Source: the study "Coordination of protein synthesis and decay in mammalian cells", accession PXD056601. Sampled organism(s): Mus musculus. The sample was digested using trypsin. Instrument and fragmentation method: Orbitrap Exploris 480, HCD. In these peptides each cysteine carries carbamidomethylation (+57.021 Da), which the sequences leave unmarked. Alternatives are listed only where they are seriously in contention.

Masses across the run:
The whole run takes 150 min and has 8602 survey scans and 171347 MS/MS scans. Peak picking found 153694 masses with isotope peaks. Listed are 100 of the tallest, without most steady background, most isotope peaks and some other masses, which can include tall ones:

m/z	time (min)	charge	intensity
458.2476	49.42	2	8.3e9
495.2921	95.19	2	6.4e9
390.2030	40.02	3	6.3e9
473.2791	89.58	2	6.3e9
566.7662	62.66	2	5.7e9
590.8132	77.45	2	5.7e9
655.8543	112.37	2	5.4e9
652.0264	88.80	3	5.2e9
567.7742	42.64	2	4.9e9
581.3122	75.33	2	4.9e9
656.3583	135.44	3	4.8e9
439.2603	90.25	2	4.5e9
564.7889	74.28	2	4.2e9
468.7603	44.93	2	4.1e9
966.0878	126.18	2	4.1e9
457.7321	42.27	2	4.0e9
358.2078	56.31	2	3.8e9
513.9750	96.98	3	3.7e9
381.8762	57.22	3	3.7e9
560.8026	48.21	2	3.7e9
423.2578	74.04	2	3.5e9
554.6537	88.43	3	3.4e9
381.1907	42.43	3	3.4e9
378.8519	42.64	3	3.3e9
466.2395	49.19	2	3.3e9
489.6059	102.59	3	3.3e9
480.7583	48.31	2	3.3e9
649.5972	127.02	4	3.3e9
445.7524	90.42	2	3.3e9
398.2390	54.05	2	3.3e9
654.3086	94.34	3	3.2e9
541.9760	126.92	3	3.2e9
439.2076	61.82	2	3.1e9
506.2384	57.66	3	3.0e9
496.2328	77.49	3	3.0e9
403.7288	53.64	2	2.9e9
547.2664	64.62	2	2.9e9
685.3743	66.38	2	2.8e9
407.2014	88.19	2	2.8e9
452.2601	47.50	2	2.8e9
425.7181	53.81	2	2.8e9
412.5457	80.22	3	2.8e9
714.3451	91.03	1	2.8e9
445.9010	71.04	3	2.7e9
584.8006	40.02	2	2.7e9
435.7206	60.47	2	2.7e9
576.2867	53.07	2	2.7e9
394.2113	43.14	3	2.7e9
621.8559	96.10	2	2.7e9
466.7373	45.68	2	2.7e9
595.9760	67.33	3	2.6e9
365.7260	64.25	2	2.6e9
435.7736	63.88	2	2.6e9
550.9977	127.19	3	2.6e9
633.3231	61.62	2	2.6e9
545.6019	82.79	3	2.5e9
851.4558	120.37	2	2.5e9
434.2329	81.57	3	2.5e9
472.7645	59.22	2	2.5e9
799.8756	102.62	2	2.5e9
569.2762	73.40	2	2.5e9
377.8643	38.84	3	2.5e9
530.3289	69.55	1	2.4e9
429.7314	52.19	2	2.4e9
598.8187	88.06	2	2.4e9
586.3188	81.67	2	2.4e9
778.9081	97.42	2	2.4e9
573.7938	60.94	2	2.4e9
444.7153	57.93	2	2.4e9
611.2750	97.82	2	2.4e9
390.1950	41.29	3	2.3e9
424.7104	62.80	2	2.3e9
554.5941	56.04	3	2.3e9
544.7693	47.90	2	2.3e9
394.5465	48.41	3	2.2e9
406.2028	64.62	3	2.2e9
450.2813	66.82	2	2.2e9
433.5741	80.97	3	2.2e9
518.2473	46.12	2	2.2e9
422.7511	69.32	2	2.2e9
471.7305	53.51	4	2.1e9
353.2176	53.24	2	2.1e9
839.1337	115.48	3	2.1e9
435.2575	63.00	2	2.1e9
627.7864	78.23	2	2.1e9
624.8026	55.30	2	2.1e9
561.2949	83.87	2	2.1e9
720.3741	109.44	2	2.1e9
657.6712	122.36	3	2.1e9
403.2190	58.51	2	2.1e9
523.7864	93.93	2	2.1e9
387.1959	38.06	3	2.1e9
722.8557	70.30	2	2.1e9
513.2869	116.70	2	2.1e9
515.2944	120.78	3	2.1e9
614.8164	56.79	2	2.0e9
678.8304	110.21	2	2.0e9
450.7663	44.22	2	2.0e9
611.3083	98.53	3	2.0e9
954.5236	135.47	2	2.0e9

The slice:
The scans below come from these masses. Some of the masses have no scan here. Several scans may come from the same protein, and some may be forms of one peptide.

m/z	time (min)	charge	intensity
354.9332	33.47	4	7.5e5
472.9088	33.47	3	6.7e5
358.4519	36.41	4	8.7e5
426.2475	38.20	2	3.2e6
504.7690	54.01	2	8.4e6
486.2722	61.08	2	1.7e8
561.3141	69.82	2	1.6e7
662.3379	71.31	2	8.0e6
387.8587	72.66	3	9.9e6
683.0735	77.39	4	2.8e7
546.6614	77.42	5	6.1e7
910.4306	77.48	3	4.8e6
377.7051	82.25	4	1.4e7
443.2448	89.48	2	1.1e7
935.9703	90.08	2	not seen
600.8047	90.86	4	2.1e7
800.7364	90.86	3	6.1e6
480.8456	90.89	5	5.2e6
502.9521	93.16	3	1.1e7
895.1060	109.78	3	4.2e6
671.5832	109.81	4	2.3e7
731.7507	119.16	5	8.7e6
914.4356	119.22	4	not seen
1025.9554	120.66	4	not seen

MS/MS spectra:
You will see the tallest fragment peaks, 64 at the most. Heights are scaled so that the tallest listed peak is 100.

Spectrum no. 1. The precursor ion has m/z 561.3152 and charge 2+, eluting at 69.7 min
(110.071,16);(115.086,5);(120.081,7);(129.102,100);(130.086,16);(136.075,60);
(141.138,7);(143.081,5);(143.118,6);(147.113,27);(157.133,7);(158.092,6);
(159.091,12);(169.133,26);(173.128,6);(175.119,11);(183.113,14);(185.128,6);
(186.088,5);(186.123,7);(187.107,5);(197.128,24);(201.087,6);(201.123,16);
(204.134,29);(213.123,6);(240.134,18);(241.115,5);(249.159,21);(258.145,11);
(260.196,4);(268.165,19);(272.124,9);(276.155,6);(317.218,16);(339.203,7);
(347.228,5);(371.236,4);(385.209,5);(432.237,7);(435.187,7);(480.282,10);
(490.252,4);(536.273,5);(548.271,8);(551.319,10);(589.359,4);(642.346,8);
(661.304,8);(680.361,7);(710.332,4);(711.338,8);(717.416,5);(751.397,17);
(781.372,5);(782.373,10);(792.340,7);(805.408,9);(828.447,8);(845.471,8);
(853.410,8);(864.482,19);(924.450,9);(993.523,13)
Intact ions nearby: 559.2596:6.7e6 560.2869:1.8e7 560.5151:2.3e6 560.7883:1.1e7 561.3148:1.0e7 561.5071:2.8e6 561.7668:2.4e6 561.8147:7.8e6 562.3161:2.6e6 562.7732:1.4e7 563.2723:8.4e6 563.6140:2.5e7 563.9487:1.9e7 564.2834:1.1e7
Labelled peaks:
y1-H2O	129.102
y1-NH3	130.086
imm Y	136.075
y1	147.113
a2	249.159
y3	347.228
y5	589.359
y6	717.416
y7-NH3	828.447
y7	845.471
Assignment: YLQQELTVK, high, 99%

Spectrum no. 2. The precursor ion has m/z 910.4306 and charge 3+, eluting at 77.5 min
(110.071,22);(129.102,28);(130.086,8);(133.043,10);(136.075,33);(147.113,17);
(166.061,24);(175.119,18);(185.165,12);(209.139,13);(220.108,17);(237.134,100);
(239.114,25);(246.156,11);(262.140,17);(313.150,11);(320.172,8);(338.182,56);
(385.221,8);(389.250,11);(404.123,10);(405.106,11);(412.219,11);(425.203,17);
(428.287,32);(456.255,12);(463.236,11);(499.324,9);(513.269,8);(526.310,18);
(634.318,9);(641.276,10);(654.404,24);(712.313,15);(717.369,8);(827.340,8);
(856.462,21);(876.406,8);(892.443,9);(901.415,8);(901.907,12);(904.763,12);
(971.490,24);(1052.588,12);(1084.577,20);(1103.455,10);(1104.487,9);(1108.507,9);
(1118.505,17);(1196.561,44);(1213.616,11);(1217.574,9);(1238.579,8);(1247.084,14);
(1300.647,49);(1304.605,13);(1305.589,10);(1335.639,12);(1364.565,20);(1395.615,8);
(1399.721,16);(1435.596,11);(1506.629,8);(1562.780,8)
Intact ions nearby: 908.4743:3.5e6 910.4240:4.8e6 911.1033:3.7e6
Labelled peaks:
imm H	110.071
imm C(cam)	133.043
imm Y	136.075
y1	175.119
a2	209.139
b2	237.134
int. HT	239.114
int. PSGA	313.150
b3-H2O	320.172
b3	338.182
y6++	385.221
y3	389.250
int. PSGAV	412.219
y4	526.310
y5	654.404
y7	856.462
precursor-NH3+++	904.763
y8	971.490
y9	1084.577
y21++	1196.561
y10	1213.616
y22-NH3++	1238.579
y22++	1247.084
y11	1300.647
y12	1399.721
y13	1562.780
Assignment: VHTPSGAVEECYVSELDSDKHTIR, high, 99%

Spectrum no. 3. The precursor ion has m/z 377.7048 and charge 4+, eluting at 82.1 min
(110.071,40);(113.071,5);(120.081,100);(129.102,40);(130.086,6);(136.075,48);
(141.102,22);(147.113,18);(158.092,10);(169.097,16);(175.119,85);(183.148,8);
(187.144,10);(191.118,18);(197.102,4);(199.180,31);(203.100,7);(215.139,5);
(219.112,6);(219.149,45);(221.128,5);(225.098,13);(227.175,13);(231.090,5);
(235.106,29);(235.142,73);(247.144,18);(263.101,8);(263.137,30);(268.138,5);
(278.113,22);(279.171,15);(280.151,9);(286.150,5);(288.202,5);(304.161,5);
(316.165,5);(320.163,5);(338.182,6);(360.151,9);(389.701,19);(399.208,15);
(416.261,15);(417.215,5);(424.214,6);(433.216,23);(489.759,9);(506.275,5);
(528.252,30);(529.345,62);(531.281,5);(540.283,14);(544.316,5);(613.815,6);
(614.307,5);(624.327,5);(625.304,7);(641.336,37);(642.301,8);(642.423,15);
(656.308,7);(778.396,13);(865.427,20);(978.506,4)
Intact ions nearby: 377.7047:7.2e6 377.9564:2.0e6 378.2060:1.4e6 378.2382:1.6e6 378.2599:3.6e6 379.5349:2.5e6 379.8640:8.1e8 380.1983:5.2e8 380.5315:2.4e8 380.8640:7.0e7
Labelled peaks:
imm H	110.071
imm F	120.081
y1-NH3	158.092
y1	175.119
a2	183.148
int. PAF	316.165
int. AFT	320.163
int. LSH	338.182
y6++	389.701
y3	399.208
int. PAFT	417.215
y7-H2O++	424.214
y7++	433.216
y8++	489.759
y4	528.252
y9-H2O++	531.281
y9++	540.283
y10++	613.815
y5	641.336
y6	778.396
y7	865.427
y8	978.506
Assignment: LPAFTLSHLESHR, high, 99%

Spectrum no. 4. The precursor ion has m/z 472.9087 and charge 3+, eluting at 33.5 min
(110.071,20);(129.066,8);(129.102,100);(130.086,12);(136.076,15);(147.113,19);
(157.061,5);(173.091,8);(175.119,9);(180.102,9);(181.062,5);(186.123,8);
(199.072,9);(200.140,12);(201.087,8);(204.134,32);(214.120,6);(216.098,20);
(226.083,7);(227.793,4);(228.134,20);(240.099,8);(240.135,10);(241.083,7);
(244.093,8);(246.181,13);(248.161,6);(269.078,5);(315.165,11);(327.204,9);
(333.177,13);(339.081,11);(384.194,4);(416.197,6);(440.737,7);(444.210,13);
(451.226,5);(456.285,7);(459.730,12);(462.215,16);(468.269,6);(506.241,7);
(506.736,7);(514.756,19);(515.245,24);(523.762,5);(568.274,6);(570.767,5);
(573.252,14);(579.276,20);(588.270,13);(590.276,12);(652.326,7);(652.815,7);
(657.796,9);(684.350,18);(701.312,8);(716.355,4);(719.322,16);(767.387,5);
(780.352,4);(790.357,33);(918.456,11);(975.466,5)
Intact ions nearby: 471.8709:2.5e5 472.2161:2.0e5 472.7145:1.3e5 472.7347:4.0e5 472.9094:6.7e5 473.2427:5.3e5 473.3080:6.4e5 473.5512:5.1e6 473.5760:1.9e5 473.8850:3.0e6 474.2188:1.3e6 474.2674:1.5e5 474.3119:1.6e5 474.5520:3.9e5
Labelled peaks:
imm H	110.071
y1-H2O	129.102
y1-NH3	130.086
y1	147.113
y3-H2O++	180.102
y2	248.161
y10-H2O++	579.276
y10++	588.270
y11++	652.326
y8	975.466
Assignment: LKAEMDSHKETK, fairly high, 90%

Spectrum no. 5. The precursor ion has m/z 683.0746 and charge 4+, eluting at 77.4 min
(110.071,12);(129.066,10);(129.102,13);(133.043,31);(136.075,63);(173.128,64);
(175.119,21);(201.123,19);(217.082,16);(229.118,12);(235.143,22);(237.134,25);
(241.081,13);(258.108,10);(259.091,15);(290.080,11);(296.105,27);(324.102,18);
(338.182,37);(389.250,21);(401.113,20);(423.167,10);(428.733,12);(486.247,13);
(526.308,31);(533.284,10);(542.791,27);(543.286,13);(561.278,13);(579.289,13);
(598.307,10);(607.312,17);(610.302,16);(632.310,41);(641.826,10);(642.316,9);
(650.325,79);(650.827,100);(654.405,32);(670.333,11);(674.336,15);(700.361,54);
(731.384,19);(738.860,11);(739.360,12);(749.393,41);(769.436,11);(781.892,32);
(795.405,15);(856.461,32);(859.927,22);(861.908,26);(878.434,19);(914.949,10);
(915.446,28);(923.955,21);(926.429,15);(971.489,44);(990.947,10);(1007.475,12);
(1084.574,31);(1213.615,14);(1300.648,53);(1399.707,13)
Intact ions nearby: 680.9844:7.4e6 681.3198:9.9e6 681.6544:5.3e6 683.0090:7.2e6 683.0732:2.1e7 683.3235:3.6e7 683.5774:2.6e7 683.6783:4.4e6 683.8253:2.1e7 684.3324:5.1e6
The same neutral mass as scan 2, in a different charge state and at about the same time. Shared peaks include scan 2's y4, y5, y7, y8, y9, y10, y11 and y12.
Labelled peaks:
imm H	110.071
int. GA	129.066
imm C(cam)	133.043
imm Y	136.075
y1	175.119
int. VE-CO	201.123
int. SE	217.082
int. VE	229.118
b2	237.134
int. EE-H2O	241.081
int. EE	259.091
int. EC	290.080
int. CY-CO	296.105
int. CY	324.102
b3	338.182
y3	389.250
int. CYV	423.167
y7++	428.733
y8++	486.247
y4	526.308
y9++	542.791
b6-H2O	561.278
b6	579.289
y10-H2O++	598.307
y10++	607.312
b7-H2O	632.310
y11-H2O++	641.826
y11-NH3++	642.316
b7	650.325
y11++	650.827
y5	654.405
y12++	700.361
b8-H2O	731.384
b8	749.393
y6	769.436
y13++	781.892
y7	856.461
y14++	861.908
b9	878.434
y15++	926.429
y8	971.489
y16++	990.947
b10	1007.475
y9	1084.574
y10	1213.615
y11	1300.648
y12	1399.707
Assignment: VHTPSGAVEECYVSELDSDKHTIR, high, 98%

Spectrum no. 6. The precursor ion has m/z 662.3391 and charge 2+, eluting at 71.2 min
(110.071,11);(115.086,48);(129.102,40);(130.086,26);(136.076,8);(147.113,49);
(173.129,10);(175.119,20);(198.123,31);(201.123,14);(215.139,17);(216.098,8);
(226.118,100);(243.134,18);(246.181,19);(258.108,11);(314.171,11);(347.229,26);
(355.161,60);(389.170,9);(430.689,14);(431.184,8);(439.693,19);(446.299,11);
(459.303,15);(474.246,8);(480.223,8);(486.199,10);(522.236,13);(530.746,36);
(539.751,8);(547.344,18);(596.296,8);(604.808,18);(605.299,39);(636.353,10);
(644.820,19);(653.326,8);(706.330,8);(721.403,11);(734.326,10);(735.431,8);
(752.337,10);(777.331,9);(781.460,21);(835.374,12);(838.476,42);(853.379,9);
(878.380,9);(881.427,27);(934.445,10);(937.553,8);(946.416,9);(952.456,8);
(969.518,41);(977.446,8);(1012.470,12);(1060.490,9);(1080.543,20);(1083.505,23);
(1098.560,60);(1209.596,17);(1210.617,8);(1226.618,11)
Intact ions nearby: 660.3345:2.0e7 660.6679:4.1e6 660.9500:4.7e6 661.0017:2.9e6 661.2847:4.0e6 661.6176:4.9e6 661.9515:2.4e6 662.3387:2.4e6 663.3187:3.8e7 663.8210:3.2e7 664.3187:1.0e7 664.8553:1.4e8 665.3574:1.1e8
Labelled peaks:
imm H	110.071
y1-H2O	129.102
y1-NH3	130.086
y1	147.113
int. TV-CO	173.129
a2	198.123
int. TV	201.123
b2	226.118
y2	246.181
int. QE	258.108
y3	347.229
b3	355.161
b7++	389.170
b8-H2O++	430.689
b8-NH3++	431.184
b8++	439.693
y4	446.299
b9-H2O++	480.223
b4	486.199
b10-H2O++	530.746
b10++	539.751
y5	547.344
y11-H2O++	604.808
y11-NH3++	605.299
b7	777.331
y7	781.460
y8	838.476
b8	878.380
y9	969.518
b9	977.446
b10-H2O	1060.490
y10-H2O	1080.543
y10	1098.560
y11-NH3	1209.596
y11	1226.618
Assignment: PQEMGPHTVTVK, high, 99%

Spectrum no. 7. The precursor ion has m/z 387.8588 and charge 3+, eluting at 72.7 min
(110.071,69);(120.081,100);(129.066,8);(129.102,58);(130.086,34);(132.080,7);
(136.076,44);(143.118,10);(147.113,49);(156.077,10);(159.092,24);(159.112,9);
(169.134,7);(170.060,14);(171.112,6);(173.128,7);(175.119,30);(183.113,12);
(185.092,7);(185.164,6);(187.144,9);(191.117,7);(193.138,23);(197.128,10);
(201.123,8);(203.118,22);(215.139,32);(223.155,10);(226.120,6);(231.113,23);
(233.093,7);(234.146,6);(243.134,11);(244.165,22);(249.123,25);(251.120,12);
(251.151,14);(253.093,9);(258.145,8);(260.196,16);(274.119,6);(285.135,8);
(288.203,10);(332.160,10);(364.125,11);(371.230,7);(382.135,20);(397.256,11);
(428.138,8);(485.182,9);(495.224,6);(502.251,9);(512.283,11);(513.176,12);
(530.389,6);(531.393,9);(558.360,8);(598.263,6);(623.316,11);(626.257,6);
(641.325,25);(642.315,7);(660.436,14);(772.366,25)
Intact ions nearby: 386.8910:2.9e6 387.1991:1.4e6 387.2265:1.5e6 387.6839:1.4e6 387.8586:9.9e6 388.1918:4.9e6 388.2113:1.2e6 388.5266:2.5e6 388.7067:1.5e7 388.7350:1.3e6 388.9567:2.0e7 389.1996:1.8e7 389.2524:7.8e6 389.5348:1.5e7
Labelled peaks:
imm H	110.071
imm F	120.081
y1-H2O	129.102
y1-NH3	130.086
y1	147.113
a2	215.139
b2	243.134
y2	260.196
int. EDH-H2O	364.125
int. EDH	382.135
y3	397.256
int. EDHI	495.224
y4	512.283
int. MEDH	513.176
y5-H2O	623.316
y5	641.325
y6	772.366
Assignment: IEFMEDHIK, high, 99%

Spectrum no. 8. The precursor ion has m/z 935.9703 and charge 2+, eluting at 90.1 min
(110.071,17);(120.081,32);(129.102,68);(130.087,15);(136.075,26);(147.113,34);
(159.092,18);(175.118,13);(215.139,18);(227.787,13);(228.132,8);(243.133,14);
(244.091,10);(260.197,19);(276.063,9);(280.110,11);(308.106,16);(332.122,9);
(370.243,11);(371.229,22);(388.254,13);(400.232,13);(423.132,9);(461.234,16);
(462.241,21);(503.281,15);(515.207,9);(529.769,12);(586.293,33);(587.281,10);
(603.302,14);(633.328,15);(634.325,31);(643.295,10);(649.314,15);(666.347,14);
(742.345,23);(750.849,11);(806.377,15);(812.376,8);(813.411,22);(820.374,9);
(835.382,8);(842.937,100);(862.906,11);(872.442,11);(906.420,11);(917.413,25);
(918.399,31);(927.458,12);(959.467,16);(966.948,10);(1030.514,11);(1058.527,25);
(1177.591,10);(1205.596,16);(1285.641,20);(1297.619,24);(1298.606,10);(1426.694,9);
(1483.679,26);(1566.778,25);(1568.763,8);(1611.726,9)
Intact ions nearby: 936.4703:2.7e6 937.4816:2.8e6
Labelled peaks:
imm F	120.081
y1-H2O	129.102
y1-NH3	130.087
imm Y	136.075
y1	147.113
int. DQ	244.091
y2	260.197
y3-H2O	370.243
y3-NH3	371.229
y3	388.254
int. DKR	400.232
y4	503.281
b9++	529.769
b5	586.293
b10++	603.302
y10-H2O++	634.325
y5-NH3	649.314
y5	666.347
b12++	742.345
b13++	806.377
b7	812.376
y6	813.411
y13++	842.937
b14++	862.906
precursor-NH3++	927.458
b8	959.467
b9	1058.527
a10	1177.591
b10	1205.596
y10	1285.641
b12	1483.679
b13	1611.726
Assignment: ADKRDPEFVFYDQLK, high, 99%

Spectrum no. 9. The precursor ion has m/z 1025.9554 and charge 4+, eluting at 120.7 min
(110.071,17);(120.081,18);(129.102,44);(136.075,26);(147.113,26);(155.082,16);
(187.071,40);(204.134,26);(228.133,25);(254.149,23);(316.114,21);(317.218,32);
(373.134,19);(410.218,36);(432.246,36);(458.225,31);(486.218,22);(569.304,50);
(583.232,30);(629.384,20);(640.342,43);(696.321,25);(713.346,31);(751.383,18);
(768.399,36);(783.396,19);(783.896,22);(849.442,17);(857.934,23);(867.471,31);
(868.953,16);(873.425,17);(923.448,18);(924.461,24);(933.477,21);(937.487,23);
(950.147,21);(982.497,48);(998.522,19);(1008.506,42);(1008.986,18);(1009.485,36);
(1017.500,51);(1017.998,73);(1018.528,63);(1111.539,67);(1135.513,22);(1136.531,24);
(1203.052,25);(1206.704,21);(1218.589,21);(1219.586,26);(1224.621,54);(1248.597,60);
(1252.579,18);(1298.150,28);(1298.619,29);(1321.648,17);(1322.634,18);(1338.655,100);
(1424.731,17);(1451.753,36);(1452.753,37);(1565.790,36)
Labelled peaks:
y1-H2O	129.102
imm Y	136.075
y1	147.113
y5	629.384
y15++	857.934
y16++	923.448
y20-H2O++	1136.531
y21++	1203.052
y22++	1252.579
Assignment: (ac)-MMNNSNYSDASGLGLVDEADEMPSTEKDLAEDAPWKK, low, 60%

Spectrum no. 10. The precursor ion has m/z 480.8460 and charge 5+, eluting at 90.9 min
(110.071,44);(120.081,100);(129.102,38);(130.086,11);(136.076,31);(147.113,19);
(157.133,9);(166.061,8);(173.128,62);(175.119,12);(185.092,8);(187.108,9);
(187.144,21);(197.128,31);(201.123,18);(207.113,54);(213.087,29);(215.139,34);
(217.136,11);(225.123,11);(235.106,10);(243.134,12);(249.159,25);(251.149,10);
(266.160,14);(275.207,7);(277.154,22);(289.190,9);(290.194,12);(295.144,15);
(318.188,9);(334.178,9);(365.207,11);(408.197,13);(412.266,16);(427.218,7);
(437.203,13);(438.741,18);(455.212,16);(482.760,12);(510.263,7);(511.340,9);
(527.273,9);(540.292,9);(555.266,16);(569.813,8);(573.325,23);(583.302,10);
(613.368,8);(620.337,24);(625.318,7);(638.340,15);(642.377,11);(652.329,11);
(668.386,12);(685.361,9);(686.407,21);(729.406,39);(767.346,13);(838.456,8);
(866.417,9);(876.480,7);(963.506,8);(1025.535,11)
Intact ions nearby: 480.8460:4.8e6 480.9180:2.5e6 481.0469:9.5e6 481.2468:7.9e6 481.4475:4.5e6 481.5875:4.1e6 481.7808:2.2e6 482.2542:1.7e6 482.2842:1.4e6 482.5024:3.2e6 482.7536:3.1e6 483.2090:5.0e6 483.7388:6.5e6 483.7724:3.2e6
Labelled peaks:
imm H	110.071
imm F	120.081
y1-H2O	129.102
y1-NH3	130.086
y1	147.113
a2	215.139
b2-H2O	225.123
b2	243.134
y2	275.207
int. VSF	334.178
y6++	365.207
int. AAHQ	408.197
y3	412.266
y7++	438.741
b4-H2O	455.212
b10-NH3++	555.266
b6-H2O	625.318
y5	642.377
y6	729.406
y7	876.480
y8	963.506
Assignment: ELETVAAHQFPDVSFSMVHKK, fairly high, 90%

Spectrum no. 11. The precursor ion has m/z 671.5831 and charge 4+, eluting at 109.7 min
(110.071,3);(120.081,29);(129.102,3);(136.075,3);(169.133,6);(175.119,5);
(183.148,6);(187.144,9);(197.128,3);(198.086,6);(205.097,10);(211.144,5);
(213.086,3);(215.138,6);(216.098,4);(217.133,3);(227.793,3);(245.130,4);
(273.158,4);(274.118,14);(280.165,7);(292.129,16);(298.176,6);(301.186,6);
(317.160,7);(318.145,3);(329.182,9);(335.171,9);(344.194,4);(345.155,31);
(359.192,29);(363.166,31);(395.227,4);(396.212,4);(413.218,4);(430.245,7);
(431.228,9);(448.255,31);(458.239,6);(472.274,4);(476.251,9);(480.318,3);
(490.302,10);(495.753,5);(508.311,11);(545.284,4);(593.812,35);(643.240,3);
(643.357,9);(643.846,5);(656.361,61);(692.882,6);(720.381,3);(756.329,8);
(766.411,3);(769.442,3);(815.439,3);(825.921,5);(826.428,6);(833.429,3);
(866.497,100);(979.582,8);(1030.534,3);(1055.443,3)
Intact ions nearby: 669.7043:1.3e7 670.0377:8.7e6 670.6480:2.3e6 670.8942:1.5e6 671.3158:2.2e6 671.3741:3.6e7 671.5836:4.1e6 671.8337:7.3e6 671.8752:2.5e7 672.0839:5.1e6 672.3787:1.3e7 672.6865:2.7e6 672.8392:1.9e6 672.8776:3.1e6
Labelled peaks:
imm H	110.071
imm F	120.081
y1	175.119
y11+++	396.212
y9++	495.753
y10++	545.284
y11++	593.812
b5	643.240
y12++	643.357
y13++	692.882
b6	756.329
y14++	766.411
b9	1055.443
Assignment: FNDEHIPDSPFVVPVASLSDDARR, fairly high, 90%
Probable second peptide in the scan: FGSAIPIPSLPDK/2 at m/z 671.37, with b2 205.097, b3 292.129, y3 359.192, b4 363.166, y4 472.274, b5 476.251, y6 656.361, y7 769.442, y8 866.497, y9 979.582

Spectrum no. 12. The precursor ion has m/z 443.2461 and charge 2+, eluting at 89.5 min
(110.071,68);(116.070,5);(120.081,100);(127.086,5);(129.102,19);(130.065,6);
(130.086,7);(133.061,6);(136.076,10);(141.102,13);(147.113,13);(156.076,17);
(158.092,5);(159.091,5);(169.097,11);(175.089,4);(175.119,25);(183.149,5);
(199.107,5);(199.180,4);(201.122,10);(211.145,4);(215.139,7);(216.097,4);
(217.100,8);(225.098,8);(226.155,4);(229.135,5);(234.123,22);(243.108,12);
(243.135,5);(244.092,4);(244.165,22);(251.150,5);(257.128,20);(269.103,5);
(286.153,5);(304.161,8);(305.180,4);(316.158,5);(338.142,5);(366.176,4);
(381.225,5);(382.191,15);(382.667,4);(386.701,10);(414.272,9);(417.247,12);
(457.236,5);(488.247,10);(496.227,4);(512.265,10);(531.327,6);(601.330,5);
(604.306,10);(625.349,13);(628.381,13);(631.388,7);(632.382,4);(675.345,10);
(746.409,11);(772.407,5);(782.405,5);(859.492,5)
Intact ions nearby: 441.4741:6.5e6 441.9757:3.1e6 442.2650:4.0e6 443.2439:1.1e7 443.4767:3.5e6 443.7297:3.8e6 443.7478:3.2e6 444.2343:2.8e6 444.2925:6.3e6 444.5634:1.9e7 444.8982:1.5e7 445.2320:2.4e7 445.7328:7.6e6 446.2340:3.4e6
Labelled peaks:
imm H	110.071
imm F	120.081
y1	156.076
a2	183.149
b2	211.145
y2-H2O	225.098
y2	243.108
y7++	386.701
y4	457.236
y5	604.306
y6	675.345
y7	772.407
Assignment: LPAFTLSH, fairly high, 85%

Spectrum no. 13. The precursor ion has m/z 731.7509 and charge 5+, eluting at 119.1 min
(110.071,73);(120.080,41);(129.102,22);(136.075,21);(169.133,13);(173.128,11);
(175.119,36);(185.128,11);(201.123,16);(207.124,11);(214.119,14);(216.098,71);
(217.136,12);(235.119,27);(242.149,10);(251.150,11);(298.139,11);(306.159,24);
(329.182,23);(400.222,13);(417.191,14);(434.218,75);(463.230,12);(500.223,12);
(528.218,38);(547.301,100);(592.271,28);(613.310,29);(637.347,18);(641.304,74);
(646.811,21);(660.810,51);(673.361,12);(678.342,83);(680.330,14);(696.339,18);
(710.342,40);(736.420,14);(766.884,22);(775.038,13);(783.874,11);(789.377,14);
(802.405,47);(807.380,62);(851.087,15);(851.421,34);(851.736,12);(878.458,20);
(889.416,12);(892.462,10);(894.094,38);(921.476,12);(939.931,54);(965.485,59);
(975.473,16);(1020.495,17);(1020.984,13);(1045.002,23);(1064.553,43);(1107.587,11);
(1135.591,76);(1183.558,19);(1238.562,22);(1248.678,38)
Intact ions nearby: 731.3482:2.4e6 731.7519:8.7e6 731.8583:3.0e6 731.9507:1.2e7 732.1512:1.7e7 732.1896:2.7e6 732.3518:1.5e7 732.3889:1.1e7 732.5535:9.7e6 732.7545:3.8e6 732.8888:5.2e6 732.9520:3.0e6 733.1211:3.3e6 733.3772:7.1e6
Labelled peaks:
imm H	110.071
imm F	120.080
y1	175.119
int. LA	185.128
int. PH-CO	207.124
int. PH	235.119
int. LQ	242.149
int. HI	251.150
int. EPA	298.139
y2	306.159
y3-NH3	417.191
y3	434.218
int. PHVE	463.230
a5	500.223
b5	528.218
y4	547.301
int. PHVEE	592.271
a6	613.310
b6	641.304
b12++	660.810
int. PLPHVE	673.361
y5	678.342
b13++	710.342
b14++	766.884
b21+++	775.038
y13++	783.874
y6-H2O	789.377
b15++	802.405
y6	807.380
b23+++	851.087
b23+++ isotope	851.421
b24+++	894.094
b17++	939.931
y8	975.473
b19++	1045.002
b11	1183.558
Assignment: FGGEHIPNSPFHVLACDPLPHVEEPAEMLQMR, high, 99%

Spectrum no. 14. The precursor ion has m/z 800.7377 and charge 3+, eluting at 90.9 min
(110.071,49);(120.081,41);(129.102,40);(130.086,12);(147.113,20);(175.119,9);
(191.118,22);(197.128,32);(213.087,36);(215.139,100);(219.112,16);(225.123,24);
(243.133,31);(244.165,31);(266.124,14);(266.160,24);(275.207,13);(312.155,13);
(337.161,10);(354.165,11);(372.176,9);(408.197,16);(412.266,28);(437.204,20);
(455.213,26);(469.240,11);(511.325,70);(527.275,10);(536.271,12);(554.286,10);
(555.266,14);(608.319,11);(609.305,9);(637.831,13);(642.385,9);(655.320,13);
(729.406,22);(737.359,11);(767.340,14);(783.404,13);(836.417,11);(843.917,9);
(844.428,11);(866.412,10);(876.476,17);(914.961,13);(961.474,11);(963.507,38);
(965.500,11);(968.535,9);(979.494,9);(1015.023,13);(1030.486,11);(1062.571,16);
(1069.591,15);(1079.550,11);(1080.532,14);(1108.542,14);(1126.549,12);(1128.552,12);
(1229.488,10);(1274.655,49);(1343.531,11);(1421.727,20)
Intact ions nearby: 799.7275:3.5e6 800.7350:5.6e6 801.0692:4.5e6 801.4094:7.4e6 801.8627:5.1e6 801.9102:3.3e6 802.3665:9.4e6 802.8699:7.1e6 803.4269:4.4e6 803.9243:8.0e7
Same neutral mass as scan 10, in a different charge state and at about the same time. Recurring here: scan 10's b2, y1, y2, y3, y5, y6, y7 and y8.
Labelled peaks:
imm H	110.071
imm F	120.081
y1-H2O	129.102
y1-NH3	130.086
y1	147.113
int. PD	213.087
a2	215.139
b2-H2O	225.123
b2	243.133
int. HQ	266.124
int. HK	266.160
y2	275.207
int. PDV	312.155
int. AHQ	337.161
b3-H2O	354.165
b3	372.176
int. AAHQ	408.197
y3	412.266
b4-H2O	455.213
b5-H2O	554.286
b10-NH3++	555.266
y11++	637.831
y5	642.385
y6	729.406
b15++	836.417
y14++	843.917
y7	876.476
y16++	914.961
b9-H2O	961.474
y8	963.507
b9	979.494
y18++	1015.023
y9	1062.571
y19++	1079.550
b10-H2O	1108.542
b10	1126.549
y11	1274.655
y12	1421.727
Assignment: ELETVAAHQFPDVSFSMVHKK, high, 99%

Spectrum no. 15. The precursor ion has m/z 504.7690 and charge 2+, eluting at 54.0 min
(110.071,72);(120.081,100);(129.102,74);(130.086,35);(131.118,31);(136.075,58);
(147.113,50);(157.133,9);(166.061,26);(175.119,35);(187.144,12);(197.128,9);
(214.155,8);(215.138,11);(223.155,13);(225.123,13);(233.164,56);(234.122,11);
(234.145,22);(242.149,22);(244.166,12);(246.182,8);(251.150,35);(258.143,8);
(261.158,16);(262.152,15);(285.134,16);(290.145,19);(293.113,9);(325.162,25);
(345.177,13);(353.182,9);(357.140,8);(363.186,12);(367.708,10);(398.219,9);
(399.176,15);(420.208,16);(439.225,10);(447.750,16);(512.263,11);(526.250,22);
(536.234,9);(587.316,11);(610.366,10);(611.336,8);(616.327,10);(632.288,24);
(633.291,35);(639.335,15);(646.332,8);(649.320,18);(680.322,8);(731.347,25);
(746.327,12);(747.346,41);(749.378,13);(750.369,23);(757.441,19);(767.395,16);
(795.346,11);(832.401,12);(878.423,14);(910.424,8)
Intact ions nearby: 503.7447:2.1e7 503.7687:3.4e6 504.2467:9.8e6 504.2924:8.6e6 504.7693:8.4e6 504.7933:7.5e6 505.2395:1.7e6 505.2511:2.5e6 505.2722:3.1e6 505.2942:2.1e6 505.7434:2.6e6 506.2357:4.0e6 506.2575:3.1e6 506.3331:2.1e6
Labelled peaks:
y1-H2O	129.102
y1-NH3	130.086
imm Y	136.075
y1	147.113
a2	214.155
b2-NH3	225.123
y2	234.145
b2	242.149
y3-H2O	345.177
b3-NH3	353.182
y3	363.186
y7-H2O++	439.225
y4	526.250
y5	639.335
y6-H2O	749.378
y6-NH3	750.369
y6	767.395
y7-NH3	878.423
Assignment: LQQLYESK, high, 99%

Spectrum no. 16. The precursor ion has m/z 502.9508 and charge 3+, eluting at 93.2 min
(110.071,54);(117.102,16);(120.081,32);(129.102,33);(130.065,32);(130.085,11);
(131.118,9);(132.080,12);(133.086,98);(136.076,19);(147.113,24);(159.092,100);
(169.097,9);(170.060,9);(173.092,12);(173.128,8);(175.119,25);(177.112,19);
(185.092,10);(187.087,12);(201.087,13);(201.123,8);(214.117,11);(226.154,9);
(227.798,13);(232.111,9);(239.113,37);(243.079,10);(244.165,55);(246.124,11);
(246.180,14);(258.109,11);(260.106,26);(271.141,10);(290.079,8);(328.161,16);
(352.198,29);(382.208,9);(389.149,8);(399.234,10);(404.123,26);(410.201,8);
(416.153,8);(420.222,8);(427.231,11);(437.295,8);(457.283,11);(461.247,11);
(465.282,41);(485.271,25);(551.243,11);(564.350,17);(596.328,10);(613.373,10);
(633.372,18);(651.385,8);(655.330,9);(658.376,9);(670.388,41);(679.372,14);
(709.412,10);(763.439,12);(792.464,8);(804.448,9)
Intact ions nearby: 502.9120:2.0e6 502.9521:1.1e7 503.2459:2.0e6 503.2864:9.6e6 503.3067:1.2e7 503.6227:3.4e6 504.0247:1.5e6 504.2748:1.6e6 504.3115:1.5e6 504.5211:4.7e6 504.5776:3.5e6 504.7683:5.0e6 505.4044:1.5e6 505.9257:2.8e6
Labelled peaks:
imm H	110.071
y1-H2O	129.102
y1-NH3	130.085
y1	147.113
imm W	159.092
int. GGV	214.117
y2-H2O	226.154
b2	239.113
y2	244.165
int. GVN	271.141
int. GGVN	328.161
b3	352.198
y8-NH3++	420.222
b4	465.282
b5	564.350
b6-H2O	633.372
b6	651.385
y7	670.388
Assignment: HTIIVSWGGVNVPK, high, 99%

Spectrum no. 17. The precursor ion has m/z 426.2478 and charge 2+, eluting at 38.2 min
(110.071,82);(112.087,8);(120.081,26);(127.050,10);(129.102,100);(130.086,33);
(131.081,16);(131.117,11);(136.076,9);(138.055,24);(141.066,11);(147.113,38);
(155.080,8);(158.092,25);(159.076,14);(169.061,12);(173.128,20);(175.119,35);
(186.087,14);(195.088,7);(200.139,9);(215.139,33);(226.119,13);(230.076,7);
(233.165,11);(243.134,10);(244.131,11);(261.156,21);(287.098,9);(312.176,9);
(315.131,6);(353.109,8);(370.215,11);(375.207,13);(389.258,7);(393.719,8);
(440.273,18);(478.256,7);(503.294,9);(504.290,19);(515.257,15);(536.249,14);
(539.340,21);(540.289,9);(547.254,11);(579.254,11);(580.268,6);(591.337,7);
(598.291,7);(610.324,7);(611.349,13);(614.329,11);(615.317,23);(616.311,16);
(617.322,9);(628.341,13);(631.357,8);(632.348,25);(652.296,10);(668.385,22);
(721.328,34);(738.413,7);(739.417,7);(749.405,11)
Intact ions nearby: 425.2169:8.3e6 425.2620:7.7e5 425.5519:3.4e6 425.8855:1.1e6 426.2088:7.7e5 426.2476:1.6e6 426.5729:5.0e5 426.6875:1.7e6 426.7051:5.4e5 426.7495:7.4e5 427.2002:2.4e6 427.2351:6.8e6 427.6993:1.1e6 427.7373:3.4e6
Labelled peaks:
imm H	110.071
imm F	120.081
y1-H2O	129.102
y1-NH3	130.086
y1	147.113
a2	233.165
b2	261.156
y4	478.256
y5	591.337
y6	738.413
Assignment: IFIHGHK, high, 98%

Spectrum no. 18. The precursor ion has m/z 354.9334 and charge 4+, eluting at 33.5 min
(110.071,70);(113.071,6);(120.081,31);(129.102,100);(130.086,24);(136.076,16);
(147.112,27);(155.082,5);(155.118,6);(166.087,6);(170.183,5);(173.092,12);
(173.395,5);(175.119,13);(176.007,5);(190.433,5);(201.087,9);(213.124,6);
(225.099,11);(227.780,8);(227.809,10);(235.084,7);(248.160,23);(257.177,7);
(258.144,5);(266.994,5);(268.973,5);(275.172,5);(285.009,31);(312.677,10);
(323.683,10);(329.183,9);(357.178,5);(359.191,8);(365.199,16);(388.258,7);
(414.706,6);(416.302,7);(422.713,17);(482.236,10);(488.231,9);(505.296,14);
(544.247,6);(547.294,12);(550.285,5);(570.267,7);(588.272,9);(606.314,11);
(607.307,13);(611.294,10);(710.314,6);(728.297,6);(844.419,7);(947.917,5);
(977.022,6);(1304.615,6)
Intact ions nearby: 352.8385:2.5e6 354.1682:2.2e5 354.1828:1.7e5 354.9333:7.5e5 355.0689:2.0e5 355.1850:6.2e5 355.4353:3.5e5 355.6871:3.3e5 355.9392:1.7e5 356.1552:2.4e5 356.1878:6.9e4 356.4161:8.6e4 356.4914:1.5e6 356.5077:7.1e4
Same neutral mass as scan 4, in a different charge state and at about the same time. Recurring here: scan 4's y1, y2 and y10++.
Labelled peaks:
imm H	110.071
y1-H2O	129.102
y1-NH3	130.086
y1	147.112
b4-NH3++	213.124
y2	248.160
y5-H2O++	312.677
int. KAE	329.183
y3-H2O	359.191
y6++	365.199
y7++	422.713
int. SHKE	482.236
y8++	488.231
y4	505.296
y9-NH3++	544.247
y10++	588.272
y7	844.419
Assignment: LKAEMDSHKETK, high, 99%

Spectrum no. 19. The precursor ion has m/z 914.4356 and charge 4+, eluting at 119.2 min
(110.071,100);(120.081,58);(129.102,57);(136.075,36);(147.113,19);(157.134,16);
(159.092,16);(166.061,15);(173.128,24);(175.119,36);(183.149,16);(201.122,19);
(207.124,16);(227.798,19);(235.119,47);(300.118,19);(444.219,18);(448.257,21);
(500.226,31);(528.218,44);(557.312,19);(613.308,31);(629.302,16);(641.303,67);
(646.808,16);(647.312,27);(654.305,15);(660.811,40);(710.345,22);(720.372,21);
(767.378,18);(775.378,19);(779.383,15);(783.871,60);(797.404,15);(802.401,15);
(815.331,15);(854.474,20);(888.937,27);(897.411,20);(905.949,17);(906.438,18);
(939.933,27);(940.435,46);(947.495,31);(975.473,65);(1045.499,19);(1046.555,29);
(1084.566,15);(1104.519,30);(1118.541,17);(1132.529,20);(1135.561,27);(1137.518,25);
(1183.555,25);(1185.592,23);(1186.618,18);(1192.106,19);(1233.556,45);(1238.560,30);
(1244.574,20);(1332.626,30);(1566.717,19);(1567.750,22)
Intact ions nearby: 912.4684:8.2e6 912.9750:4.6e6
The same neutral mass as scan 13, at another charge and at about the same time. Recurring here: that scan's b11, b12++, b13++, b15++, b17++, y1, y8 and y13++.
Labelled peaks:
imm H	110.071
imm F	120.081
y1	175.119
int. PH-CO	207.124
int. PH	235.119
a5	500.226
b5	528.218
a6	613.308
b6	641.303
b12++	660.811
b13++	710.345
y13++	783.871
b15++	802.401
y15++	888.937
b17++	939.933
b17++ isotope	940.435
y8	975.473
y9	1104.519
y19++	1118.541
b11	1183.555
y10	1233.556
y11	1332.626
y13	1566.717
Assignment: FGGEHIPNSPFHVLACDPLPHVEEPAEMLQMR, fairly high, 90%

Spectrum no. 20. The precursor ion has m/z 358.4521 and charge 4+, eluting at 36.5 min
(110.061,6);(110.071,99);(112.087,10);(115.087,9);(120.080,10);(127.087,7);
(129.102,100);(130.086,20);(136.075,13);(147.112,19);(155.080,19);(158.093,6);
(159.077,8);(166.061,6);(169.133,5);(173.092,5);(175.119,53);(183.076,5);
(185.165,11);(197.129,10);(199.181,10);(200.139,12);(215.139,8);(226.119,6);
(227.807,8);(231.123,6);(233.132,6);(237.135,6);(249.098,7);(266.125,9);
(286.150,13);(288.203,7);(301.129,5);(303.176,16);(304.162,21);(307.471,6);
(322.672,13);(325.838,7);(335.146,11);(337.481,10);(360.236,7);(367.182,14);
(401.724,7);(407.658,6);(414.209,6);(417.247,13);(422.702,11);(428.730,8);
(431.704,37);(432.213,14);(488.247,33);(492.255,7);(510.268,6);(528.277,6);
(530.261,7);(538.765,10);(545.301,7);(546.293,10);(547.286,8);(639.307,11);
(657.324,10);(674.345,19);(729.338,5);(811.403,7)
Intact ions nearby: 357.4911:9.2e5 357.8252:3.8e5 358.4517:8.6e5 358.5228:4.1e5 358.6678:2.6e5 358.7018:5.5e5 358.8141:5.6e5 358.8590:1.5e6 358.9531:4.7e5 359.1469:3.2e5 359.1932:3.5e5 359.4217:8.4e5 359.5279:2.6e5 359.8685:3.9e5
Labelled peaks:
imm H	110.071
imm R-NH3	112.087
y1-NH3	158.093
b3-H2O++	169.133
y1	175.119
a2	199.181
y2-NH3	286.150
y2	303.176
y3-H2O	414.209
y4-NH3	528.277
y8++	538.765
y4	545.301
y5-NH3	657.324
y5	674.345
y6	811.403
Assignment: LIKHQHELEQR, high, 99%

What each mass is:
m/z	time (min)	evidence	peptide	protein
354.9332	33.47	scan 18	LKAEMDSHKETK	Ccdc186
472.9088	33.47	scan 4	LKAEMDSHKETK	Ccdc186
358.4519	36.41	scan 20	LIKHQHELEQR	Ccdc186
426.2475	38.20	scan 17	IFIHGHK	Morc2a (or a close relative)
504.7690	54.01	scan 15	LQQLYESK	Ccdc186
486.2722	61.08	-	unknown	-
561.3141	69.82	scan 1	YLQQELTVK	Ccdc186
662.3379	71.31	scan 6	PQEMGPHTVTVK	Flnc
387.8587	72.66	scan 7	IEFMEDHIK	Ccdc186
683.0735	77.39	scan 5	VHTPSGAVEECYVSELDSDKHTIR	Flnc
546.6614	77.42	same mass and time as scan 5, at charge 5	VHTPSGAVEECYVSELDSDKHTIR	Flnc
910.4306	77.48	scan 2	VHTPSGAVEECYVSELDSDKHTIR	Flnc
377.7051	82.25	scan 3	LPAFTLSHLESHR	Ncln
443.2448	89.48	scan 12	LPAFTLSH	Ncln
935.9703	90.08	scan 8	ADKRDPEFVFYDQLK	Ncln
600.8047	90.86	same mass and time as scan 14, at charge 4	ELETVAAHQFPDVSFSMVHKK	Ncln
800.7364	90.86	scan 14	ELETVAAHQFPDVSFSMVHKK	Ncln
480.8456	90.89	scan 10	ELETVAAHQFPDVSFSMVHKK	Ncln
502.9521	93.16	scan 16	HTIIVSWGGVNVPK	Flnc
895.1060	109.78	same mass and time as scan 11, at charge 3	FNDEHIPDSPFVVPVASLSDDARR	Flnc
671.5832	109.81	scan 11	FNDEHIPDSPFVVPVASLSDDARR	Flnc
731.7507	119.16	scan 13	FGGEHIPNSPFHVLACDPLPHVEEPAEMLQMR	Flnc
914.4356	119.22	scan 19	FGGEHIPNSPFHVLACDPLPHVEEPAEMLQMR	Flnc
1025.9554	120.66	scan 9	(ac)-MMNNSNYSDASGLGLVDEADEMPSTEKDLAEDAPWKK (uncertain)	Flnc, if the peptide is right

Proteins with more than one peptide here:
- Scans 1, 4, 7, 15, 18 and 20: 5 peptides of Coiled-coil domain-containing protein 186 (Ccdc186, Q8C9S4). These scans cover residues 221-229, 379-386, 418-429, 798-806 and 903-913 of its 917 residues.
- Scans 2, 5, 6, 11, 13, 16 and 19: 5 peptides of Filamin-C (Flnc, Q8VHX6). These scans cover residues 739-752, 1721-1752, 2281-2292, 2388-2411 and 2445-2468 of its 2726 residues. Scan 9 may belong here too.
- Scans 3, 8, 10, 12 and 14: 4 peptides of BOS complex subunit NCLN (Ncln, Q8VCM8). These scans cover residues 340-360, 380-392 and 497-511 of its 563 residues.